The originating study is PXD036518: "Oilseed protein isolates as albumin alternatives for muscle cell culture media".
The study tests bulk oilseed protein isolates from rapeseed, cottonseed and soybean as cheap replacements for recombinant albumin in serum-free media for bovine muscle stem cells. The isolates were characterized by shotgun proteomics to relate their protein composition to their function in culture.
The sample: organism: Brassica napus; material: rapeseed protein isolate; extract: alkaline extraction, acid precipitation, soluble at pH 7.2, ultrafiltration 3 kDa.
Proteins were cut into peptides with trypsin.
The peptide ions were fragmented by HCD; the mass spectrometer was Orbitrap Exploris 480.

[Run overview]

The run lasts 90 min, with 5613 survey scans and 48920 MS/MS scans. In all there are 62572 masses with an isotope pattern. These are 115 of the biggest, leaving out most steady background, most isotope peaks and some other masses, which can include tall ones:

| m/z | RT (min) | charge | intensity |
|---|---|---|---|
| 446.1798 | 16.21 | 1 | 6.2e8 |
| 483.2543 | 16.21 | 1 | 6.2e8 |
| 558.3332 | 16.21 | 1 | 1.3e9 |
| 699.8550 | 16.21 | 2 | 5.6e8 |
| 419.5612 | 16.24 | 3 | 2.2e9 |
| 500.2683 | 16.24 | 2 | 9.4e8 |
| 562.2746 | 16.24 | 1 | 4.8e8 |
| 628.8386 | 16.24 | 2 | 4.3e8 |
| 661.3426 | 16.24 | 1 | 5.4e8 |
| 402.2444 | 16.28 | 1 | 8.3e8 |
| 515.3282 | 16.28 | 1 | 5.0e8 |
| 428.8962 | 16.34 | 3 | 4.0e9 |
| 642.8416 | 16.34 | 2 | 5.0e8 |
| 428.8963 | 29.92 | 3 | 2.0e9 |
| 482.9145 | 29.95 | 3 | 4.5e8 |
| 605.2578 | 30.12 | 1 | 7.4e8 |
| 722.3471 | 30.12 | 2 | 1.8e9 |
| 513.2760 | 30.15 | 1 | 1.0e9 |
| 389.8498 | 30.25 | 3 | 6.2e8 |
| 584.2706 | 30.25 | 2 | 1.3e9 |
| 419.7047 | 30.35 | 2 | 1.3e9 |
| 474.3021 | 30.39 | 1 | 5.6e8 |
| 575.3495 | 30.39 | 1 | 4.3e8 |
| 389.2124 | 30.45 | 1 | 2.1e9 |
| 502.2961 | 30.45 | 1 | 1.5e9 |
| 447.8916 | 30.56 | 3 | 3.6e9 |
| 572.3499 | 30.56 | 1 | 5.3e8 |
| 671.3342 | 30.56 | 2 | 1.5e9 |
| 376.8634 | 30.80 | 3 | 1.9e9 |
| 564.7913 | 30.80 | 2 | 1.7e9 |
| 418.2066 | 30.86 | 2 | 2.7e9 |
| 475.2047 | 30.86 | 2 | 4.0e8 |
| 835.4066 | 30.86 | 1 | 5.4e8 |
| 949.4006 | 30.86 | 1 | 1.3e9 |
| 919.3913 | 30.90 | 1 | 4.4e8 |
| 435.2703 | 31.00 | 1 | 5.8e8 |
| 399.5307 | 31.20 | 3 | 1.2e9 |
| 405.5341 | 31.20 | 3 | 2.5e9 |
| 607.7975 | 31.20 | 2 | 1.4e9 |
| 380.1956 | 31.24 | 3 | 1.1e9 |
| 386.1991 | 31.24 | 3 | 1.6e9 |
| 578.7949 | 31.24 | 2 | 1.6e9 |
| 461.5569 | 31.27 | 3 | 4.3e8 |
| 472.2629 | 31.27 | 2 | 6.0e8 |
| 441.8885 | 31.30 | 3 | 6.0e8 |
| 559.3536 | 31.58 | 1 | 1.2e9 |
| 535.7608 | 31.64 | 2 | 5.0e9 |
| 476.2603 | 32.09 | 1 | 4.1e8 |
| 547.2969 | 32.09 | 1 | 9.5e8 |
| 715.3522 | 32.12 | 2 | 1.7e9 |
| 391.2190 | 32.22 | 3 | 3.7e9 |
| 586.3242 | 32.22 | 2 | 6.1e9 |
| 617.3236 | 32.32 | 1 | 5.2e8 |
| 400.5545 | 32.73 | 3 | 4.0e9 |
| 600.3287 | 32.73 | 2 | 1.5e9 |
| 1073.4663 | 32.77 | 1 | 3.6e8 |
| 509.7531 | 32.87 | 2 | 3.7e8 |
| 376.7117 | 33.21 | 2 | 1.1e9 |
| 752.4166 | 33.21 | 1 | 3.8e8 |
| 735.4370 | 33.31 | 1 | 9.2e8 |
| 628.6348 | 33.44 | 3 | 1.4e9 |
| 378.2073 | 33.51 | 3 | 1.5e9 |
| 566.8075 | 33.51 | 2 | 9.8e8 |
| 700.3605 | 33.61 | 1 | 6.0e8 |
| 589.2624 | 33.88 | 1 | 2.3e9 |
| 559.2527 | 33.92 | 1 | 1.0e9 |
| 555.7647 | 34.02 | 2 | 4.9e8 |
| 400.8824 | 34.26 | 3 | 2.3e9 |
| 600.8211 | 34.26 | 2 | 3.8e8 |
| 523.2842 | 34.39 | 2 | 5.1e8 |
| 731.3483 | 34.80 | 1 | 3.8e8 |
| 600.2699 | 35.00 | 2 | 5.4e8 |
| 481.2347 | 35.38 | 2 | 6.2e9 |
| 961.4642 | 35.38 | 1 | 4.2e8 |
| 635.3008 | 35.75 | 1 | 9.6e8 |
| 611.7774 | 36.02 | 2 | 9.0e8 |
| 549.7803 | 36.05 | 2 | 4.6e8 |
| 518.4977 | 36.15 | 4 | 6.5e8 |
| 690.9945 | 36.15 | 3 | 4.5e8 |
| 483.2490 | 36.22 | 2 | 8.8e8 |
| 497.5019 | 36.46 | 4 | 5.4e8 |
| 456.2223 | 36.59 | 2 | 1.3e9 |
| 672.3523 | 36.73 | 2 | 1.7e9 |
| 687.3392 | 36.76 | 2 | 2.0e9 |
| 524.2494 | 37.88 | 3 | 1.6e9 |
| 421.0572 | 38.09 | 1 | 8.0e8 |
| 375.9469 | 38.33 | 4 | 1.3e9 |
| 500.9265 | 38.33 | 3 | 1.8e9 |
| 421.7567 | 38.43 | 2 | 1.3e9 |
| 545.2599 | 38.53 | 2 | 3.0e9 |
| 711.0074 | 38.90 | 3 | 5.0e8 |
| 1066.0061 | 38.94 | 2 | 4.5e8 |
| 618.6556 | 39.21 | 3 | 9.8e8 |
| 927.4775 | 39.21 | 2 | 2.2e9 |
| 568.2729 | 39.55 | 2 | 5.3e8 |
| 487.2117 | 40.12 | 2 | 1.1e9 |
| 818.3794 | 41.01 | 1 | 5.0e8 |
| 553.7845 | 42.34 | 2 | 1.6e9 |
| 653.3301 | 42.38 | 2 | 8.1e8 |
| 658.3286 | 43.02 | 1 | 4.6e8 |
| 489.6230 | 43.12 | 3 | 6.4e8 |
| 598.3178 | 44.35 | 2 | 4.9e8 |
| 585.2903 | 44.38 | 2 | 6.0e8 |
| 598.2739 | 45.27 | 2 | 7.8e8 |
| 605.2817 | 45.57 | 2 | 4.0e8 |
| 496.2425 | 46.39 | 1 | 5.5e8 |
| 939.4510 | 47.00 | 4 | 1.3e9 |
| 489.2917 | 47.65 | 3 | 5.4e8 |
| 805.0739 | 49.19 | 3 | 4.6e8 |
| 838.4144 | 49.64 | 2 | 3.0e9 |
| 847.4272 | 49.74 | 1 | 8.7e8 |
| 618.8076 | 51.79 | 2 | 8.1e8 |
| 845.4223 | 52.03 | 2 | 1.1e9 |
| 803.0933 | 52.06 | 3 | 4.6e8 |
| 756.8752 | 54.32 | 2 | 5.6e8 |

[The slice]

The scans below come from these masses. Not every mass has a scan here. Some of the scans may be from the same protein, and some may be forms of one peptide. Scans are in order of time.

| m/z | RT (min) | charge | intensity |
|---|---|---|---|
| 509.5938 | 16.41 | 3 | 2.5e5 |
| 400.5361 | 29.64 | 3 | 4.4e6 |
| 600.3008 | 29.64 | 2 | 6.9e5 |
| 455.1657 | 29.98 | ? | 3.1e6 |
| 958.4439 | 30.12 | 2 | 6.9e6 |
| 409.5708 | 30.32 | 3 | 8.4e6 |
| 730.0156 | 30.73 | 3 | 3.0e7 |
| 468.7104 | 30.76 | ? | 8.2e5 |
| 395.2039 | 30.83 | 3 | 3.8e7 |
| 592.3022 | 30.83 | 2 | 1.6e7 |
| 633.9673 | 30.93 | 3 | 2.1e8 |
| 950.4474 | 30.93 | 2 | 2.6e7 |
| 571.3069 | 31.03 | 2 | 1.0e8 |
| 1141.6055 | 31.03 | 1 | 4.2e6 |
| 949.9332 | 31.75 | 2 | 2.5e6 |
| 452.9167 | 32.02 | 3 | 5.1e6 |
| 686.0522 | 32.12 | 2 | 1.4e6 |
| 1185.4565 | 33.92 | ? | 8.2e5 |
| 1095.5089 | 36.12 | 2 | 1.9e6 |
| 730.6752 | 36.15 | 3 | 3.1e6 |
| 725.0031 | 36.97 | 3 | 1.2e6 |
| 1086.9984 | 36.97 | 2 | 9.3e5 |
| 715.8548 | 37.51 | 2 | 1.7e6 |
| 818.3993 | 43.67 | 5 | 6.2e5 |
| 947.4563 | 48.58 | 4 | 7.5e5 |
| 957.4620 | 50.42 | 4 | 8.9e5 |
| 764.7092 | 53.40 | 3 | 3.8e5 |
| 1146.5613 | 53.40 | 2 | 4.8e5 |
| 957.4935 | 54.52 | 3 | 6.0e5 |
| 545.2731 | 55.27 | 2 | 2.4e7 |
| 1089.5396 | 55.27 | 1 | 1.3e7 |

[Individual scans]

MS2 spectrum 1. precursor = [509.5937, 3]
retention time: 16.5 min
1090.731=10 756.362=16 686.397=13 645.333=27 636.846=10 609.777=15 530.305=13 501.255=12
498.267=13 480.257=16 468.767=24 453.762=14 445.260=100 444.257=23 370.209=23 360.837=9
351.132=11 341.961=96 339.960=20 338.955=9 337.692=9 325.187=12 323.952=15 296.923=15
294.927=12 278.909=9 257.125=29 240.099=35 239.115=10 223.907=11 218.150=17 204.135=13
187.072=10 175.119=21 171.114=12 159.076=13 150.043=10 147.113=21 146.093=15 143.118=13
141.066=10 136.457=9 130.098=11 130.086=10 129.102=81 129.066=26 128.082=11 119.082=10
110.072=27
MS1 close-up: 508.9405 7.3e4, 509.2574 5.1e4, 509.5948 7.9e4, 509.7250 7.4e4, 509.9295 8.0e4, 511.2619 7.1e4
Fragment annotation:
129.102 y1-H2O
130.086 y1-NH3
147.113 y1
204.135 y2
239.115 b2-H2O
240.099 b2-NH3
257.125 b2
370.209 b3
480.257 b4-H2O
498.267 b4
645.333 y6
756.362 y7-NH3
ID: QQIQQQQGQQQGK
Confidence in the match: confident

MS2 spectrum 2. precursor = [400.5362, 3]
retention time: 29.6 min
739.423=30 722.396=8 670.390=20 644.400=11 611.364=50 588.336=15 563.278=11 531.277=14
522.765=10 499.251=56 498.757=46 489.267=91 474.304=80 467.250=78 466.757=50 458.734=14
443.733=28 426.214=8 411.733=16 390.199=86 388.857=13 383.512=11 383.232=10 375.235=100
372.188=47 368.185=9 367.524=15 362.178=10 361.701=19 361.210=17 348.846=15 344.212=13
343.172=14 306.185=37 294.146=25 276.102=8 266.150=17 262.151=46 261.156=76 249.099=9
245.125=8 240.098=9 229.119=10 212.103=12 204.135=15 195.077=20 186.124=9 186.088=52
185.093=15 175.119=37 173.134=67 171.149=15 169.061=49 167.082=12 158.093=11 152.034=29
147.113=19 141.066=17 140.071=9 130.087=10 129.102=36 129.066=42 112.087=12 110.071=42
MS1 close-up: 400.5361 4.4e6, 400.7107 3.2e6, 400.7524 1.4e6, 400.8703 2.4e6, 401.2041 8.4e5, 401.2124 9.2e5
Fragment annotation:
110.071 immonium H
112.087 immonium R-NH3
158.093 a2
169.061 b2-NH3
175.119 y1
186.088 b2
245.125 y2-NH3
262.151 y2
276.102 int QM[Oxidation]
306.185 y5^2
361.210 y6-H2O^2
361.701 y6-NH3^2
375.235 y3
411.733 y7-CH4SO^2
443.733 y7^2
474.304 y4
498.757 y8-H2O^2
499.251 y8-NH3^2
563.278 y9-NH3^2
611.364 y5
722.396 y6-NH3
739.423 y6
ID: GQQM[Oxidation]QHVISR
Confidence in the match: confident

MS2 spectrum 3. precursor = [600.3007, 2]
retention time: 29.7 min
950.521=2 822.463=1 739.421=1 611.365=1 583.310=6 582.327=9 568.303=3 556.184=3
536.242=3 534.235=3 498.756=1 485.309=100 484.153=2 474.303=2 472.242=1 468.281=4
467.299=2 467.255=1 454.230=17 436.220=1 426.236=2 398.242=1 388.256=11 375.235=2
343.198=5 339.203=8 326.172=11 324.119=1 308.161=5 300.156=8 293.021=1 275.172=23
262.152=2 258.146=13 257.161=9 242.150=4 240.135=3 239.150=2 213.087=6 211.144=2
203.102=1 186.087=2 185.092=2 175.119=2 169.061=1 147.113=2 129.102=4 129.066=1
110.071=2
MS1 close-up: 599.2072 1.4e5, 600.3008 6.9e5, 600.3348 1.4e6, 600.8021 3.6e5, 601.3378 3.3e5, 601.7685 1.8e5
The same neutral mass as scan 2, in a different charge state and at about the same time. The peaks in common include that scan's b2, y1, y2, y3, y4, y5 and y6.
Fragment annotation:
110.071 immonium H
169.061 b2-NH3
175.119 y1
186.087 b2
262.152 y2
375.235 y3
474.303 y4
498.756 y8-H2O^2
568.303 precursor-CH4SO^2
611.365 y5
739.421 y6
822.463 y7-CH4SO
950.521 y8-CH4SO
ID: GQQM[Oxidation]QHVISR
Confidence in the match: fairly confident

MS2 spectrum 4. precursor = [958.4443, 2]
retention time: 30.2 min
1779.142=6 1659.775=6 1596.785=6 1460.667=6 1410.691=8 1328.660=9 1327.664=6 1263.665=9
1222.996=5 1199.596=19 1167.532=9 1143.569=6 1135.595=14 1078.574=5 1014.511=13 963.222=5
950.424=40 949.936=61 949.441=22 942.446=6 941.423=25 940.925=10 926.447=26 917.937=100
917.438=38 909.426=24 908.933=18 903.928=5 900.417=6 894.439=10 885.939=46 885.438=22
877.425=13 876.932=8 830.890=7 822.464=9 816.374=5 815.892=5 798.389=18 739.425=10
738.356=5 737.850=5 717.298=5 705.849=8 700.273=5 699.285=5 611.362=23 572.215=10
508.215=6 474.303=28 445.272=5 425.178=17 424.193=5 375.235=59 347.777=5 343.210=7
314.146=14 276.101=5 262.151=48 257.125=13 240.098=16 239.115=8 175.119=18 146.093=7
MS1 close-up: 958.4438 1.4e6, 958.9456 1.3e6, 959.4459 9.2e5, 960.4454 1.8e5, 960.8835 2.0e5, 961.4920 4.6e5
Compared with scan 3, this peptide measures about 716.29 Da heavier. Recurring here: scan 3's y1, y2, y3, y4, y5 and y6.
Fragment annotation:
175.119 y1
239.115 b2-H2O
240.098 b2-NH3
257.125 b2
262.151 y2
276.101 int QM[Oxidation]
314.146 b3
375.235 y3
424.193 b4-H2O
425.178 b4-NH3
474.303 y4
572.215 b5-NH3
611.362 y5
699.285 b6-H2O
700.273 b6-NH3
705.849 y12-CH4SO^2
717.298 b6
737.850 y12^2
738.356 y12^2 iso1
739.425 y6
822.464 y7-CH4SO
926.447 precursor-CH4SO^2
949.441 precursor-H2O^2
949.936 precursor-NH3^2
1014.511 y8
1078.574 y9-CH4SO
1135.595 y10-CH4SO
1199.596 y10
1327.664 y11
1328.660 y11 iso1
1410.691 y12-CH4SO
1659.775 y14
ID: QQGQM[Oxidation]QGQQM[Oxidation]QHVISR
Confidence in the match: confident

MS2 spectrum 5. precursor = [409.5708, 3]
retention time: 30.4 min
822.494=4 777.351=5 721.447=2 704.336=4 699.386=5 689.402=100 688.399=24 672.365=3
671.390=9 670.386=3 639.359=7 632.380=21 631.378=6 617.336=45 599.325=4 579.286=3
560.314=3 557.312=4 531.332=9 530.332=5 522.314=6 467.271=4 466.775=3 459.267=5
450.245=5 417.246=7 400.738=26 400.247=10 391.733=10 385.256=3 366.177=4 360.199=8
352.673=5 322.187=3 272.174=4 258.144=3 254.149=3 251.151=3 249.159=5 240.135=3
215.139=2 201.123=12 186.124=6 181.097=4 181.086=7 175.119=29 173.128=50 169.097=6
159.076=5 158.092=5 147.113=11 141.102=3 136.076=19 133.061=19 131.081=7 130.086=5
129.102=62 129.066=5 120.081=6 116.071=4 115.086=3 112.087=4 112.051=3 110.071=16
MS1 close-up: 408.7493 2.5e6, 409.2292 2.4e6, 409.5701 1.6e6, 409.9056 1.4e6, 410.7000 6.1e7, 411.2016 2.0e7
Fragment annotation:
110.071 immonium H
112.087 immonium R-NH3
136.076 immonium Y
158.092 y1-NH3
175.119 y1
249.159 a2
272.174 y2
385.256 y3
466.775 y8-H2O^2
467.271 y8-NH3^2
522.314 y4
557.312 y9^2
721.447 y6
822.494 y7
ID: IYQTAKHLPR
Confidence in the match: confident

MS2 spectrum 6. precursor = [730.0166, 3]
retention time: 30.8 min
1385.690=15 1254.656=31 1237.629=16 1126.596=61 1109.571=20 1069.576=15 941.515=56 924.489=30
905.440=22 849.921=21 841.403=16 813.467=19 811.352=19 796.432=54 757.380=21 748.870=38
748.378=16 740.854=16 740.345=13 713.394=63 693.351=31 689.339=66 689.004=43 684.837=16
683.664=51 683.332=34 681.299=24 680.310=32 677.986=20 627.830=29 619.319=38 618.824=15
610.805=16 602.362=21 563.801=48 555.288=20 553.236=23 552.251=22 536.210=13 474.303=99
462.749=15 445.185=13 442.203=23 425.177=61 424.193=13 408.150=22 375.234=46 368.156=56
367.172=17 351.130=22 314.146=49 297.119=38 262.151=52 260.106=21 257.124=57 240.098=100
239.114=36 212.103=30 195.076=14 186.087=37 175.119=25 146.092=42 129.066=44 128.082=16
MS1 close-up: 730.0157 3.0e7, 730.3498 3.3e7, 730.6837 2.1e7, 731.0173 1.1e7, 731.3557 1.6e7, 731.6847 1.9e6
Fragment annotation: -
ID: not identified

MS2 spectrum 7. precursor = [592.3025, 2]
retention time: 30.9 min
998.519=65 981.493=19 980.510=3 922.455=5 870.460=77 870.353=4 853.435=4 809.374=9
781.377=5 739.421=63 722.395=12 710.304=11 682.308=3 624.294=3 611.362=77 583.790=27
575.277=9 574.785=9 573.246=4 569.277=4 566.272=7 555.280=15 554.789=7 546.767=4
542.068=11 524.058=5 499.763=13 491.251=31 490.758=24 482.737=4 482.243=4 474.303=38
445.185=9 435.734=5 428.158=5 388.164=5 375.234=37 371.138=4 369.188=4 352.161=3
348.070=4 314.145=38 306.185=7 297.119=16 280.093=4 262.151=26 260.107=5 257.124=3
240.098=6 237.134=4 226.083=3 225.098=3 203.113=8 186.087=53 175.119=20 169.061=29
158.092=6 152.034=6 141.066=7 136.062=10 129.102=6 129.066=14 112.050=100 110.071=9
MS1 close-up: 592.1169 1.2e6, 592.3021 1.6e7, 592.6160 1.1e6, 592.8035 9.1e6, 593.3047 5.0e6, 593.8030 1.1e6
Compared with scan 2, the neutral mass is about 16.00 Da lighter. The peaks in common include scan 2's b2, y1, y2, y3, y4, y5, y5^2 and y6. Shifted by that mass, divided by the ion's charge: scan 2's y7^2 to 435.734.
Fragment annotation:
110.071 immonium H
158.092 a2
169.061 b2-NH3
175.119 y1
186.087 b2
237.134 int HV
257.124 int QQ
260.107 int QM
262.151 y2
297.119 b3-NH3
306.185 y5^2
314.145 b3
375.234 y3
388.164 int QQM
428.158 b4-NH3
435.734 y7^2
445.185 b4
474.303 y4
490.758 y8-H2O^2
491.251 y8-NH3^2
499.763 y8^2
554.789 y9-H2O^2
555.280 y9-NH3^2
573.246 b5
583.790 precursor-NH3^2
611.362 y5
682.308 a6
710.304 b6
722.395 y6-NH3
739.421 y6
781.377 a7
809.374 b7
853.435 y7-NH3
870.460 y7
922.455 b8
980.510 y8-H2O
981.493 y8-NH3
998.519 y8
ID: GQQMQHVISR
Confidence in the match: confident

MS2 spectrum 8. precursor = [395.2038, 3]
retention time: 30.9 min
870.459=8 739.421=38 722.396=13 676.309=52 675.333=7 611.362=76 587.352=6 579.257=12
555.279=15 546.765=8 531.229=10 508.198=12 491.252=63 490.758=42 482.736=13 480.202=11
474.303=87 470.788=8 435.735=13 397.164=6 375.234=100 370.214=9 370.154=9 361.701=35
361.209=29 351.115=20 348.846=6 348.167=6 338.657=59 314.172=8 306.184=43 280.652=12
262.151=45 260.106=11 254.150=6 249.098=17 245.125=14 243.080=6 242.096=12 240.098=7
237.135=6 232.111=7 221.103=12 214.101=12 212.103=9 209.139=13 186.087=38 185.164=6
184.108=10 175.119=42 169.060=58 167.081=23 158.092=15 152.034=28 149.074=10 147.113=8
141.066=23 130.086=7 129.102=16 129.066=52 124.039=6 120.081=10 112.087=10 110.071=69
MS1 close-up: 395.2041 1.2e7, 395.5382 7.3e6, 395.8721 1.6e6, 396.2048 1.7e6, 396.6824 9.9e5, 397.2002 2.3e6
Same neutral mass as scan 7, in a different charge state and at about the same time. Recurring here: that scan's y2, y3, y4, y5, y5^2, y6, y7 and y7^2.
Fragment annotation:
110.071 immonium H
112.087 immonium R-NH3
158.092 a2
169.060 b2-NH3
175.119 y1
186.087 b2
209.139 int HV-CO
232.111 int QM-CO
237.135 int HV
245.125 y2-NH3
260.106 int QM
262.151 y2
306.184 y5^2
361.209 y6-H2O^2
361.701 y6-NH3^2
370.214 y6^2
375.234 y3
397.164 int MQH
435.735 y7^2
474.303 y4
490.758 y8-H2O^2
491.252 y8-NH3^2
555.279 y9-NH3^2
611.362 y5
722.396 y6-NH3
739.421 y6
870.459 y7
ID: GQQMQHVISR
Confidence in the match: confident

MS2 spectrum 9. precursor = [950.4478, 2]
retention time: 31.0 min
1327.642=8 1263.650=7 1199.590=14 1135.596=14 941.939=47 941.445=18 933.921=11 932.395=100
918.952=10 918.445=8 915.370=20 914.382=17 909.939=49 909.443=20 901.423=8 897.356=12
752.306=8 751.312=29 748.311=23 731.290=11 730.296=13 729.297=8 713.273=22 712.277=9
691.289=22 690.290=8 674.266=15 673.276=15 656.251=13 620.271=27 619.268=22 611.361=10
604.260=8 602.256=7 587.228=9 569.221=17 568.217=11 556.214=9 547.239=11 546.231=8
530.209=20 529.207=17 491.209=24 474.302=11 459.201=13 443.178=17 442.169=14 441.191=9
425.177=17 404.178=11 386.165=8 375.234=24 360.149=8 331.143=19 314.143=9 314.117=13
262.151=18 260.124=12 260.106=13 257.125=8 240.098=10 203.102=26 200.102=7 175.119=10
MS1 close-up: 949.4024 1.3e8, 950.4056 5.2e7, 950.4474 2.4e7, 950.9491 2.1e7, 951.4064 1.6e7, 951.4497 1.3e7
Compared with scan 4, the neutral mass is about 15.99 Da lighter. The peaks in common include that scan's b3, y1, y2, y3, y4, y5, y10 and y11.
Fragment annotation:
175.119 y1
240.098 b2-NH3
257.125 b2
262.151 y2
314.143 b3
375.234 y3
425.177 b4-NH3
474.302 y4
556.214 b5-NH3
611.361 y5
918.445 precursor-CH4SO^2
918.952 precursor-CH4SO^2 iso1
941.445 precursor-H2O^2
941.939 precursor-NH3^2
1135.596 y10-CH4SO
1199.590 y10
1263.650 y11-CH4SO
1327.642 y11
ID: QQGQMQGQQM[Oxidation]QHVISR
Confidence in the match: confident

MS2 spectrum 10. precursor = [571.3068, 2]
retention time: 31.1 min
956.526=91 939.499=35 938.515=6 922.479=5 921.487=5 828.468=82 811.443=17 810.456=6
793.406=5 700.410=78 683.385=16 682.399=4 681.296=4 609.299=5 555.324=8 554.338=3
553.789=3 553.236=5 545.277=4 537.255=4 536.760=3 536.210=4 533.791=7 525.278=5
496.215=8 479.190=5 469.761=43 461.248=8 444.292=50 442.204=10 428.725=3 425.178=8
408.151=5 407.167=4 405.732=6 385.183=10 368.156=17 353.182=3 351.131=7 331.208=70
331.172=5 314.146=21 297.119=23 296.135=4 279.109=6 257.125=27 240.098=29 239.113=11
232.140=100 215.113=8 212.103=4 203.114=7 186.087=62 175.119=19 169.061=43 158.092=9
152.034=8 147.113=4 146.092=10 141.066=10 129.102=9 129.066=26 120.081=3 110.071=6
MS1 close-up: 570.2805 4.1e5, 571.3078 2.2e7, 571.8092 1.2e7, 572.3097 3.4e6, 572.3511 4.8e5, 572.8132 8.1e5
Fragment annotation:
158.092 a2
169.061 b2-NH3
175.119 y1
186.087 b2
215.113 y2-NH3
232.140 y2
257.125 int QQ
296.135 b3-H2O
297.119 b3-NH3
314.146 b3
331.208 y3
385.183 int QQQ
425.178 b4-NH3
442.204 b4
444.292 y4
553.236 b5-NH3
555.324 y5-NH3
681.296 b6-NH3
683.385 y6-NH3
700.410 y6
811.443 y7-NH3
828.468 y7
939.499 y8-NH3
956.526 y8
ID: GQQQQQIVGR
Confidence in the match: confident

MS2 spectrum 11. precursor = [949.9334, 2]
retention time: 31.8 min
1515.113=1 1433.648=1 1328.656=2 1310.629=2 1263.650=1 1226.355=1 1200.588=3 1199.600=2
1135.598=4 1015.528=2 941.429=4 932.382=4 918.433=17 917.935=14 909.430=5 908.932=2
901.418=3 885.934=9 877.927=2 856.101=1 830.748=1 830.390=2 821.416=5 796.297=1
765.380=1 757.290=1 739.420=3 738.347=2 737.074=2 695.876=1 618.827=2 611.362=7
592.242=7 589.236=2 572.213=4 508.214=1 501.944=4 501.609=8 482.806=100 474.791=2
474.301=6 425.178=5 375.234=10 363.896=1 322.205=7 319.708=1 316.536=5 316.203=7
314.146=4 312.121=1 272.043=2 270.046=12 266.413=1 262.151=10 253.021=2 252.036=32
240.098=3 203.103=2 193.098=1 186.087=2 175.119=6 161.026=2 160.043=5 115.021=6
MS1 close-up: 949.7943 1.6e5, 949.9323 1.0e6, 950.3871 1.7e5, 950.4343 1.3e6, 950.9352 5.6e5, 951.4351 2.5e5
Compared with scan 9, the neutral mass is about 1.03 Da lighter. The peaks in common include that scan's y1, y2, y3, y4, y5 and y10.
Fragment annotation:
175.119 y1
240.098 b2
262.151 y2
375.234 y3
425.178 b4
474.301 y4
508.214 b5-CH4SO
572.213 b5
611.362 y5
739.420 y6
757.290 b7
830.390 y14^2
917.935 precursor-CH4SO^2
918.433 precursor-CH4SO^2 iso1
1135.598 y10-CH4SO
1199.600 y10
1263.650 y11-CH4SO
1310.629 y11-NH3
ID: [Gln->pyro-Glu]-QQGQM[Oxidation]QGQQM[Oxidation]QHVISR
Confidence in the match: confident

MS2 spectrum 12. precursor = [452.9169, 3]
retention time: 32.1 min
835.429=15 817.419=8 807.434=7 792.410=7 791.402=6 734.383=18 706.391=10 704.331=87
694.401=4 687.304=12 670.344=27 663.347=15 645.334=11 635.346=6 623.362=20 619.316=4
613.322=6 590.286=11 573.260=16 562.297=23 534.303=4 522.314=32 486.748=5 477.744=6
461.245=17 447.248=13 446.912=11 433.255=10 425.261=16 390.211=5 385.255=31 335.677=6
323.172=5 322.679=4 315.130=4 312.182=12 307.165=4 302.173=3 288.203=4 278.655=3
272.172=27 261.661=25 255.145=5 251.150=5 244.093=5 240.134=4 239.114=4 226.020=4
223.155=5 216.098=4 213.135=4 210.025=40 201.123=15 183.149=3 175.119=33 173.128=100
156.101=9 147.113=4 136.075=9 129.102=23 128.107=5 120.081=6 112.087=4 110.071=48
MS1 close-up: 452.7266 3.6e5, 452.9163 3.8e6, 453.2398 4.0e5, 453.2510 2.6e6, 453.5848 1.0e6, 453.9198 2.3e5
Fragment annotation:
110.071 immonium H
112.087 immonium R-NH3
136.075 immonium Y
175.119 y1
223.155 int HL-CO
239.114 int TH
251.150 int HL
255.145 y2-NH3
261.661 y4^2
272.172 y2
312.182 y5^2
323.172 b5-H2O^2
385.255 y3
433.255 b3
446.912 precursor-H2O^3
447.248 precursor-H2O^3 iso1
477.744 b8-H2O^2
486.748 b8^2
522.314 y4
534.303 a4
562.297 b4
623.362 y5
635.346 a5
645.334 b5-H2O
663.347 b5
694.401 y6
706.391 a6
734.383 b6
807.434 a7
817.419 b7-H2O
835.429 b7
ID: RIYETATHLPR
Confidence in the match: confident

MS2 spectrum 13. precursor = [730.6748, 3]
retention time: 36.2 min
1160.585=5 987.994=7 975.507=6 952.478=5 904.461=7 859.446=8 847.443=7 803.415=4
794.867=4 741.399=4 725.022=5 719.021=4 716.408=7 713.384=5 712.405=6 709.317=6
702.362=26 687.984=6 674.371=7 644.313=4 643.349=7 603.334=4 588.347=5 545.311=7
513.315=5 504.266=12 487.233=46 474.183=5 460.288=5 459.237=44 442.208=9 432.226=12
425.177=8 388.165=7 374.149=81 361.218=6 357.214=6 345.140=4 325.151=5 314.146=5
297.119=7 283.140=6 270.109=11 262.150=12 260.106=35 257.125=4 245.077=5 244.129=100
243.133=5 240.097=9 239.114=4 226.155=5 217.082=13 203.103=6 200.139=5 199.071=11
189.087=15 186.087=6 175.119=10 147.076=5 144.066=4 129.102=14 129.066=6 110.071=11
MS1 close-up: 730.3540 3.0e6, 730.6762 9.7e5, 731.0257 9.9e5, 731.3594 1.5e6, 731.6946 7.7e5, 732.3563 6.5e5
Fragment annotation:
175.119 y1
239.114 b2-H2O
240.097 b2-NH3
257.125 b2
262.150 y2
297.119 b3-NH3
314.146 b3
361.218 y3
425.177 b4-NH3
442.208 b4
460.288 y4
588.347 y5
716.408 y6
847.443 y7
975.507 y8
1160.585 y10
ID: QQGQM[Oxidation]QGQQGQQMQQVVSR
Confidence in the match: fairly confident

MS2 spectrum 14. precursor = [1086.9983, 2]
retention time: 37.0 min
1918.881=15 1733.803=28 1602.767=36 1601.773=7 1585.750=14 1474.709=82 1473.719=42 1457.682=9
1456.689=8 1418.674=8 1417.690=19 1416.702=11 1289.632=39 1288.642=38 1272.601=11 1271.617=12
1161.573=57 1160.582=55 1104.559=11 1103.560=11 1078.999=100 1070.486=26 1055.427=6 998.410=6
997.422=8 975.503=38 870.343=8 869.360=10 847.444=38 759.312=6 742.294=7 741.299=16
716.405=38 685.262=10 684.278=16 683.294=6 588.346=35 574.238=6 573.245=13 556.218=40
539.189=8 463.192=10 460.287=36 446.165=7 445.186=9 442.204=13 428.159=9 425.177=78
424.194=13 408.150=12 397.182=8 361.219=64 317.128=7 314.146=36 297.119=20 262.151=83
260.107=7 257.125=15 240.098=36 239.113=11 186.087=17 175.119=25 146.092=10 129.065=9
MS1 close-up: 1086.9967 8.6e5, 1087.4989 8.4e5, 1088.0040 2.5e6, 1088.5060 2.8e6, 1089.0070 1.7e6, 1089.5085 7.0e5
Compared with scan 13, the neutral mass is about 17.02 Da lighter. The peaks in common include that scan's y2, y3, y4, y5, y6, y7, y8 and y10. Moved by the same mass: that scan's b2 to 240.098, b3 to 297.119, b4 to 425.177.
Fragment annotation:
175.119 y1
186.087 int QG
240.098 b2
257.125 int QQ
260.107 int QM
262.151 y2
297.119 b3
314.146 int QGQ
361.219 y3
397.182 a4
408.150 b4-NH3
425.177 b4
442.204 int QGQQ
445.186 int GQQM
460.287 y4
588.346 y5
716.405 y6
847.444 y7
975.503 y8
1103.560 y9
1104.559 y9 iso1
1160.582 y10
1271.617 y11-NH3
1288.642 y11
1416.702 y12
1456.689 y13-NH3
1457.682 y13-NH3 iso1
1473.719 y13
1601.773 y14
ID: [Gln->pyro-Glu]-QQGQM[Oxidation]QGQQGQQMQQVVSR
Confidence in the match: confident

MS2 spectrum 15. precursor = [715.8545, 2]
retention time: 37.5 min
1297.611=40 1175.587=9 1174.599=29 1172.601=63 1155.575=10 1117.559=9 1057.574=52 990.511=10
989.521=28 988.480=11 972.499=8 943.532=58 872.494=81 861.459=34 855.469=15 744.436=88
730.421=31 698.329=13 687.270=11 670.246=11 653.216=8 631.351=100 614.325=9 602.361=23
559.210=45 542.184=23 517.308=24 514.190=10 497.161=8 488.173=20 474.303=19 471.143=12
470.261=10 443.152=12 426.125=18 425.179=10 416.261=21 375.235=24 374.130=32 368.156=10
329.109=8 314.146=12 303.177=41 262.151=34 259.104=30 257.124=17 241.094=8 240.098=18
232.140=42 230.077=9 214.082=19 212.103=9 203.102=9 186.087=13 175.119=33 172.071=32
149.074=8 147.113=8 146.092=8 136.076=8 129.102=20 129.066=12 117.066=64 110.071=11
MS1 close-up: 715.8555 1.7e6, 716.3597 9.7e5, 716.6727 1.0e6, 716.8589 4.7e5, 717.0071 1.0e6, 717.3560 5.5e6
Fragment annotation:
175.119 y1
240.098 b2-NH3
257.124 b2
262.151 y2
314.146 b3
375.235 y3
425.179 b4-NH3
474.303 y4
602.361 y5
730.421 y6
861.459 y7
972.499 y8-NH3
989.521 y8
1174.599 y10
ID: QQGQQMQQVISR
Confidence in the match: fairly confident

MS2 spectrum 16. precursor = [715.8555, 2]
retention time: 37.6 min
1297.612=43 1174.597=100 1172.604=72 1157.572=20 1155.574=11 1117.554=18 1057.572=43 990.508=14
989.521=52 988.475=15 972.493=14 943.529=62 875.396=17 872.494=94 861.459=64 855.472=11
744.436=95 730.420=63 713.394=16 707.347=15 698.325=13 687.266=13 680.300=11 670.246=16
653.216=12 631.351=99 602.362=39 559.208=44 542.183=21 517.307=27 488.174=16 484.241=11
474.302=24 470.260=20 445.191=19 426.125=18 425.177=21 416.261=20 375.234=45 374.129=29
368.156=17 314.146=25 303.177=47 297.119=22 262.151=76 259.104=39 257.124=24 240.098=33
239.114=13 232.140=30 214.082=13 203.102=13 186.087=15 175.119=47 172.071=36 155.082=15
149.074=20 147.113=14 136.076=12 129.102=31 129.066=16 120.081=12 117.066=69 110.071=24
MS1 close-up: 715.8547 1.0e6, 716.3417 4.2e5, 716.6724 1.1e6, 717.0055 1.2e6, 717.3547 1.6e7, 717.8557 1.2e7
Same precursor as scan 15 and at about the same time. Recurring here: scan 15's y2, y3, y4, y5, y6, y7, y8 and y10.
Fragment annotation:
175.119 y1
239.114 b2-H2O
240.098 b2-NH3
257.124 b2
262.151 y2
297.119 b3-NH3
314.146 b3
375.234 y3
425.177 b4-NH3
474.302 y4
602.362 y5
707.347 precursor-NH3^2
713.394 y6-NH3
730.420 y6
861.459 y7
972.493 y8-NH3
989.521 y8
1157.572 y10-NH3
1174.597 y10
ID: QQGQQMQQVISR
Confidence in the match: fairly confident

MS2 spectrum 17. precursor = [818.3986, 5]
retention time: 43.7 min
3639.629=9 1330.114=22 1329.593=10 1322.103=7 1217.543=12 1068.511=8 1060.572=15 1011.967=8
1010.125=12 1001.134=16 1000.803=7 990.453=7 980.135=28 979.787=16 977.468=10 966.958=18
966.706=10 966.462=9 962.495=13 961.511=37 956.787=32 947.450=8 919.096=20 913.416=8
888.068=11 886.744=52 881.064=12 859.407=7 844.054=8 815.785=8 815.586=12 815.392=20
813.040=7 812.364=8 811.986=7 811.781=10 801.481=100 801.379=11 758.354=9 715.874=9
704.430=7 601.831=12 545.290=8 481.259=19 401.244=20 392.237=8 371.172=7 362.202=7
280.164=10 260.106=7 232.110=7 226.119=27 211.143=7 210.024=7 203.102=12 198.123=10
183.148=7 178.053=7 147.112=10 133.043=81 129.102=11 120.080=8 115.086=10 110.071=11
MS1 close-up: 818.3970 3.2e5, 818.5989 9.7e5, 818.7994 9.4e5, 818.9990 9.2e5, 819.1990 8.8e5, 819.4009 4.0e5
Fragment annotation:
110.071 immonium H
129.102 y1-H2O
133.043 immonium C(cam)
147.112 y1
183.148 int PL-CO
198.123 int PQ-CO
211.143 int PL
226.119 int PQ
232.110 int C[Carbamidomethyl]V-CO
260.106 int C[Carbamidomethyl]V
362.202 y4
371.172 int PLC[Carbamidomethyl]
392.237 y8-H2O^2
401.244 y8^2
481.259 y9^2
545.290 b10^2
601.831 b11^2
704.430 y7
715.874 y13^2
801.481 y8
886.744 b22^3
919.096 b23^3
956.787 b24^3
961.511 y9
977.468 y17^2
1010.125 b25^3
1060.572 y10
1329.593 b22^2
ID: SQGPQQRPPLLQQC[Carbamidomethyl]C[Carbamidomethyl]NELHQEEPLC[Carbamidomethyl]VC[Carbamidomethyl]PTLKGASK
Confidence in the match: fairly confident

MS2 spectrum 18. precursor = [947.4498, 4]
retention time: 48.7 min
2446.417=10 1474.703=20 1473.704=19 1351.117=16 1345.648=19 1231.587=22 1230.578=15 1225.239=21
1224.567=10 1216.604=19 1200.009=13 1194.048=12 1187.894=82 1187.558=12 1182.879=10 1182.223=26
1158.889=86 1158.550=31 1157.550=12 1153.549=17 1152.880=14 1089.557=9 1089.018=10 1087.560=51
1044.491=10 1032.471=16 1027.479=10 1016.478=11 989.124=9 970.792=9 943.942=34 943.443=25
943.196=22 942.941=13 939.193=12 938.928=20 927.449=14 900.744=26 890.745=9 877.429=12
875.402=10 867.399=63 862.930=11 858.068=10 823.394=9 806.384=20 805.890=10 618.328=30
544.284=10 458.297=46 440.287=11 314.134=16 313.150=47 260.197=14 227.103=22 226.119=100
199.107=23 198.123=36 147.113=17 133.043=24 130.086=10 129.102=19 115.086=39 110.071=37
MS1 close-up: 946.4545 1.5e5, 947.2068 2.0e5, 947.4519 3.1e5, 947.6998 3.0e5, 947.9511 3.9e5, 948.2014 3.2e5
Fragment annotation:
110.071 immonium H
129.102 y1-H2O
130.086 y1-NH3
133.043 immonium C(cam)
147.113 y1
260.197 y2
440.287 y4-H2O
458.297 y4
544.284 y9^2
618.328 y5
805.890 y13^2
806.384 b7-H2O
877.429 y7
900.744 b22^3
942.941 precursor-H2O^4
943.196 precursor-NH3^4
943.443 precursor-NH3^4 iso1
970.792 b24^3
1032.471 b17^2
1087.560 y9
1089.018 b18^2
1157.550 b19^2
1216.604 y10
1345.648 y11
1473.704 y12
1474.703 y12 iso1
ID: [Acetyl]-SQGPQQRPPLLQQC[Carbamidomethyl]C[Carbamidomethyl]NELHQEEPLC[Carbamidomethyl]VC[Carbamidomethyl]PTLK
Confidence in the match: fairly confident

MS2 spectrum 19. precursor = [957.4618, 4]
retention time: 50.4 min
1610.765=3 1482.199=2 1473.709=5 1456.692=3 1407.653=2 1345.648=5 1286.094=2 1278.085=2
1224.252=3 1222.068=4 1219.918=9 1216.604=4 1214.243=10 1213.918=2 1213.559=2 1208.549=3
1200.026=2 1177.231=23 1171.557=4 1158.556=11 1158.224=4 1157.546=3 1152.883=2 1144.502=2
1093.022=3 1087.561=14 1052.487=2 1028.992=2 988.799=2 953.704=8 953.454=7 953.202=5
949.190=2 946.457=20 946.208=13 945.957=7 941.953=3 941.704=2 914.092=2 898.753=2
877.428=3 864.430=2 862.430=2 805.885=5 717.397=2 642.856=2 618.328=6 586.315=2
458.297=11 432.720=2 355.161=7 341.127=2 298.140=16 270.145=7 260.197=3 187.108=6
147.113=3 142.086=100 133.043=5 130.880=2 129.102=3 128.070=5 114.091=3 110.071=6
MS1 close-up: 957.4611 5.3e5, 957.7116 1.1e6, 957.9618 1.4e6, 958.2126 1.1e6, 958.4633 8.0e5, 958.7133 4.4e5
Fragment annotation:
110.071 immonium H
129.102 y1-H2O
133.043 immonium C(cam)
147.113 y1
260.197 y2
355.161 b3
432.720 b7^2
458.297 y4
586.315 b10^2
618.328 y5
642.856 b11^2
717.397 y6
805.885 y13^2
862.430 y14^2
864.430 b7
877.428 y7
914.092 b22^3
953.202 precursor-NH3^4
953.454 precursor-NH3^4 iso1
953.704 precursor-NH3^4 iso2
1052.487 b17^2
1087.561 y9
1158.224 y28^3
1158.556 y28^3 iso1
1216.604 y10
1345.648 y11
1456.692 y12-NH3
1473.709 y12
1482.199 y24^2
1610.765 y13
ID: [Acetyl]-PQSPQQRPPLLQQC[Carbamidomethyl]C[Carbamidomethyl]NELHQEEPLC[Carbamidomethyl]VC[Carbamidomethyl]PTLK
Confidence in the match: confident

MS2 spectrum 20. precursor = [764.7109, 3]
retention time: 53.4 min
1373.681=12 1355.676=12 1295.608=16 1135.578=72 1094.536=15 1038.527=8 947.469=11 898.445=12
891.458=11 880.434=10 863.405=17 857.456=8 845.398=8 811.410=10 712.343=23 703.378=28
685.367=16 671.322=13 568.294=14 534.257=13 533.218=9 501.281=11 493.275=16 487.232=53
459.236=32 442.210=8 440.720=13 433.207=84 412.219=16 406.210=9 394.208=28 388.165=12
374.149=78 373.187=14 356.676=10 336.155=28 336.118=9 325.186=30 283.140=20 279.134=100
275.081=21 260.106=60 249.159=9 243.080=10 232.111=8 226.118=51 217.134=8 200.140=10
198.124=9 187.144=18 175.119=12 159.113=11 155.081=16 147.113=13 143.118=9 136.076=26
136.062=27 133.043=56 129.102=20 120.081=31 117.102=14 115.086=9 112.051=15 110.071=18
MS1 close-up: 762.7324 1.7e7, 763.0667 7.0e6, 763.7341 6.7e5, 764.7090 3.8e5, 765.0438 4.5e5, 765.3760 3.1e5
Fragment annotation:
120.081 immonium F
133.043 immonium C(cam)
136.076 immonium Y
155.081 int PG
198.124 int PQ-CO
226.118 int PQ
232.111 a2
260.106 b2
275.081 int C[Carbamidomethyl]N
279.134 y2
325.186 int NIP
336.155 y3
373.187 int PFQ
374.149 b3
388.165 int C[Carbamidomethyl]NI
412.219 int PQVS
433.207 y4
459.236 a4
487.232 b4
501.281 int PFQK
533.218 int C[Carbamidomethyl]PFQ
534.257 y5
568.294 y10^2
671.322 int PQVSVC[Carbamidomethyl]
703.378 int PFQKTT
712.343 b6
811.410 b7
880.434 b8-H2O
891.458 y8
898.445 b8
1038.527 y9
1135.578 y10
1295.608 y11
ID: VC[Carbamidomethyl]NIPQVSVC[Carbamidomethyl]PFQKTTPGPY
Confidence in the match: confident

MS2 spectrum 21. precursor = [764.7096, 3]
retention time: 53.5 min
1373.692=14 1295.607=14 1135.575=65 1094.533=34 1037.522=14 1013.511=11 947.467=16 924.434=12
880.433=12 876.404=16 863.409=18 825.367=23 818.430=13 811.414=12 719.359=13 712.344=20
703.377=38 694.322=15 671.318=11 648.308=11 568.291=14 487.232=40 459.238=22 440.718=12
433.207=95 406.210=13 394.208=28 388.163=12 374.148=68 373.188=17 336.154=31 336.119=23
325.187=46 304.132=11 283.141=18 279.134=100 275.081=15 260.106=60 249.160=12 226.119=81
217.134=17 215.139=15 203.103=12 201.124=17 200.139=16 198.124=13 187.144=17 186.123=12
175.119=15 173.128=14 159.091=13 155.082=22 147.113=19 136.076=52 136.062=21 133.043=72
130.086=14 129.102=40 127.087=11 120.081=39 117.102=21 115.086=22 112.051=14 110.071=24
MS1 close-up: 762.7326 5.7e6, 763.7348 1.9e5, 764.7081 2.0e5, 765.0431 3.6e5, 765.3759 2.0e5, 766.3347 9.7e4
Same precursor as scan 20 and at about the same time. Recurring here: scan 20's b6, b7, y2, y3, y4, y10, y10^2 and y11.
Fragment annotation:
120.081 immonium F
133.043 immonium C(cam)
136.076 immonium Y
260.106 b2
279.134 y2
325.187 int NIP
336.154 y3
373.188 int PFQ
374.148 b3
388.163 int C[Carbamidomethyl]NI
433.207 y4
459.238 a4
487.232 b4
568.291 y10^2
648.308 y11^2
671.318 int PQVSVC[Carbamidomethyl]
703.377 int PFQKTT
712.344 b6
811.414 b7
880.433 b8-H2O
1135.575 y10
1295.607 y11
ID: VC[Carbamidomethyl]NIPQVSVC[Carbamidomethyl]PFQKTTPGPY
Confidence in the match: confident

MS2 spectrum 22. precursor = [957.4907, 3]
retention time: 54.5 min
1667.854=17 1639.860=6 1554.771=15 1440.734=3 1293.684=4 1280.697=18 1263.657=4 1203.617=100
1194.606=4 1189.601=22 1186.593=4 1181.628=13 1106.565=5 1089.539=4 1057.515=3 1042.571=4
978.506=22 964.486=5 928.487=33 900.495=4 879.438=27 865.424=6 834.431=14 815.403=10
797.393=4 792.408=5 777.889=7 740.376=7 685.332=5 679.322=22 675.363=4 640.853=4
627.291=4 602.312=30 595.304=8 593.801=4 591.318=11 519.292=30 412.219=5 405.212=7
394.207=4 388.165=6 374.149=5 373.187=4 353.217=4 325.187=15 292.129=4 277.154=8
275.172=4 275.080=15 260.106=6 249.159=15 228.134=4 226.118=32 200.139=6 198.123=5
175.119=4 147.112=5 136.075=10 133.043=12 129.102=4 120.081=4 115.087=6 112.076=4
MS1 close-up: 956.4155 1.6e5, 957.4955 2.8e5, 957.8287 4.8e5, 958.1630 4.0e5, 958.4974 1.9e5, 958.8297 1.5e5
Fragment annotation:
120.081 immonium F
129.102 y1-H2O
133.043 immonium C(cam)
136.075 immonium Y
147.112 y1
198.123 int PQ-CO
200.139 int NI-CO
226.118 int PQ
228.134 int NI
249.159 a2
260.106 int VC[Carbamidomethyl]
275.080 int C[Carbamidomethyl]N
275.172 y2
277.154 b2
292.129 int YQ
325.187 int NIP
373.187 int PFQ
374.149 int VC[Carbamidomethyl]N
388.165 int C[Carbamidomethyl]NI
405.212 b3
412.219 int PQVS
519.292 y4
591.318 b10^2
593.801 y10-NH3^2
602.312 y10^2
640.853 b11^2
679.322 y5
685.332 int PQVSIC[Carbamidomethyl]
777.889 b13^2
792.408 y6
797.393 b7-H2O
815.403 b7
834.431 b14^2
879.438 y7
900.495 a8
928.487 b8
978.506 y8
1089.539 y9-NH3
1106.565 y9
1181.628 b10
1186.593 y10-NH3
1203.617 y10
1280.697 b11
1440.734 b12
1554.771 b13
1639.860 a14
1667.854 b14
ID: IYQTATHLPRVC[Carbamidomethyl]NIPQVSIC[Carbamidomethyl]PFQK
Confidence in the match: fairly confident

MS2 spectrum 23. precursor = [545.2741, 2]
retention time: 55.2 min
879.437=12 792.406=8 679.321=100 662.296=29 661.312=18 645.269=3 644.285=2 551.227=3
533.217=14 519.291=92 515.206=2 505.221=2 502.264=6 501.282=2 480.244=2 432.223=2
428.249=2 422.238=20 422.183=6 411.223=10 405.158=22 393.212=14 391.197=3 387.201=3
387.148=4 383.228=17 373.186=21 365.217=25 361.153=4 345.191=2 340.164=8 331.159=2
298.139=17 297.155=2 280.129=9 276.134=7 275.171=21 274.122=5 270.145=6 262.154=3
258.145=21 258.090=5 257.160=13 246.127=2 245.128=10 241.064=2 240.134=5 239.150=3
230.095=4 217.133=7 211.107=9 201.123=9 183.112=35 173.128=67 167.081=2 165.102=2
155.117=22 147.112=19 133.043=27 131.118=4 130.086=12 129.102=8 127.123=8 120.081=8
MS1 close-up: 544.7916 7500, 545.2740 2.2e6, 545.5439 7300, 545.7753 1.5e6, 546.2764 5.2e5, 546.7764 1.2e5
Compared with scan 22, the neutral mass is about 1780.92 Da lighter. Shared peaks include that scan's y1, y2, y4, y5, y6 and y7.
Fragment annotation:
120.081 immonium F
129.102 y1-H2O
130.086 y1-NH3
133.043 immonium C(cam)
147.112 y1
173.128 int SI-CO
183.112 a2
201.123 int SI
211.107 b2
217.133 int PF-CO
230.095 int C[Carbamidomethyl]P-CO
245.128 int PF
246.127 int IC[Carbamidomethyl]-CO
257.160 y2-H2O
258.090 int C[Carbamidomethyl]P
258.145 y2-NH3
270.145 a3
274.122 int IC[Carbamidomethyl]
275.171 y2
276.134 int FQ
280.129 b3-H2O
298.139 b3
340.164 y5^2
361.153 int SIC[Carbamidomethyl]
373.186 int PFQ
383.228 a4
393.212 b4-H2O
405.158 int C[Carbamidomethyl]PF
411.223 b4
422.238 y3
501.282 y4-H2O
502.264 y4-NH3
519.291 y4
533.217 int C[Carbamidomethyl]PFQ
662.296 y5-NH3
679.321 y5
792.406 y6
879.437 y7
ID: [Gln->pyro-Glu]-QVSIC[Carbamidomethyl]PFQK
Confidence in the match: confident

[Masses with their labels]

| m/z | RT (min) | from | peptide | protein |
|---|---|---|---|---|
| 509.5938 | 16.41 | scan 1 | QQIQQQQGQQQGK | a variant or close relative of NAP1 |
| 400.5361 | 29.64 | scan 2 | GQQM[Oxidation]QHVISR | a variant or close relative of NAP1 |
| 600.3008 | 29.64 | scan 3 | GQQM[Oxidation]QHVISR | a variant or close relative of NAP1 |
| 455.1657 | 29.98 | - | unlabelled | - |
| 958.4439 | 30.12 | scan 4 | QQGQM[Oxidation]QGQQM[Oxidation]QHVISR | a variant or close relative of NAP1 |
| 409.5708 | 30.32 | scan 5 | IYQTAKHLPR | a variant or close relative of NAP1 |
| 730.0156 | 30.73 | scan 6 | unlabelled | - |
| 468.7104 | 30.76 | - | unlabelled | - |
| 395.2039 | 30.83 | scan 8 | GQQMQHVISR | a variant or close relative of NAP1 |
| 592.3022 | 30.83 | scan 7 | GQQMQHVISR | a variant or close relative of NAP1 |
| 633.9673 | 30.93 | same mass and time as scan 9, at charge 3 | QQGQMQGQQM[Oxidation]QHVISR | a variant or close relative of NAP1 |
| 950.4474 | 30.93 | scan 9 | QQGQMQGQQM[Oxidation]QHVISR | a variant or close relative of NAP1 |
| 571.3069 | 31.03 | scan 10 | GQQQQQIVGR | a variant or close relative of NAP1 |
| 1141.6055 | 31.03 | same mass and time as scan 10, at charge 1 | GQQQQQIVGR | a variant or close relative of NAP1 |
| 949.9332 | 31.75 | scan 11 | [Gln->pyro-Glu]-QQGQM[Oxidation]QGQQM[Oxidation]QHVISR | a variant or close relative of NAP1 |
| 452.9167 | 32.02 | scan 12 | RIYETATHLPR | a variant or close relative of NAP1 |
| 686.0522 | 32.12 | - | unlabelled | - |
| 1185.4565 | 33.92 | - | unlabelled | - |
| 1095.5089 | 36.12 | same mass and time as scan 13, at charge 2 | QQGQM[Oxidation]QGQQGQQMQQVVSR | a variant or close relative of NAP1 |
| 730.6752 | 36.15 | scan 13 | QQGQM[Oxidation]QGQQGQQMQQVVSR | a variant or close relative of NAP1 |
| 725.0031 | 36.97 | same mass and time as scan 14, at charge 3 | [Gln->pyro-Glu]-QQGQM[Oxidation]QGQQGQQMQQVVSR | a variant or close relative of NAP1 |
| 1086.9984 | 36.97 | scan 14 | [Gln->pyro-Glu]-QQGQM[Oxidation]QGQQGQQMQQVVSR | a variant or close relative of NAP1 |
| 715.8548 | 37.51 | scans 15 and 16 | QQGQQMQQVISR | a variant or close relative of NAP1 |
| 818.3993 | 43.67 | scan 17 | SQGPQQRPPLLQQC[Carbamidomethyl]C[Carbamidomethyl]NELHQEEPLC[Carbamidomethyl]VC[Carbamidomethyl]PTLKGASK | a variant or close relative of NAP1 |
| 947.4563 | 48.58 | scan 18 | [Acetyl]-SQGPQQRPPLLQQC[Carbamidomethyl]C[Carbamidomethyl]NELHQEEPLC[Carbamidomethyl]VC[Carbamidomethyl]PTLK | a variant or close relative of NAP1 |
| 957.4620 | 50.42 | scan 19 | [Acetyl]-PQSPQQRPPLLQQC[Carbamidomethyl]C[Carbamidomethyl]NELHQEEPLC[Carbamidomethyl]VC[Carbamidomethyl]PTLK | a variant or close relative of NAP1 |
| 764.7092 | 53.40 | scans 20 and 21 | VC[Carbamidomethyl]NIPQVSVC[Carbamidomethyl]PFQKTTPGPY | a variant or close relative of NAP1 |
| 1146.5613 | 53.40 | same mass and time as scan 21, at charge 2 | VC[Carbamidomethyl]NIPQVSVC[Carbamidomethyl]PFQKTTPGPY | a variant or close relative of NAP1 |
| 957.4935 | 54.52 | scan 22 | IYQTATHLPRVC[Carbamidomethyl]NIPQVSIC[Carbamidomethyl]PFQK | a variant or close relative of NAP1 |
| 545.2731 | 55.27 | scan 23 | [Gln->pyro-Glu]-QVSIC[Carbamidomethyl]PFQK | a variant or close relative of NAP1 |
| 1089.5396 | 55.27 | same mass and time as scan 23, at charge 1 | [Gln->pyro-Glu]-QVSIC[Carbamidomethyl]PFQK | a variant or close relative of NAP1 |

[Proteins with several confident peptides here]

- Scans 1, 2, 3, 4, 5, 7, 8, 9, 10, 11, 12, 13, 14, 15, 16, 17, 18, 19, 20, 21, 22 and 23: 14 peptides of Napin (NAP1, P17333) or of its close relatives.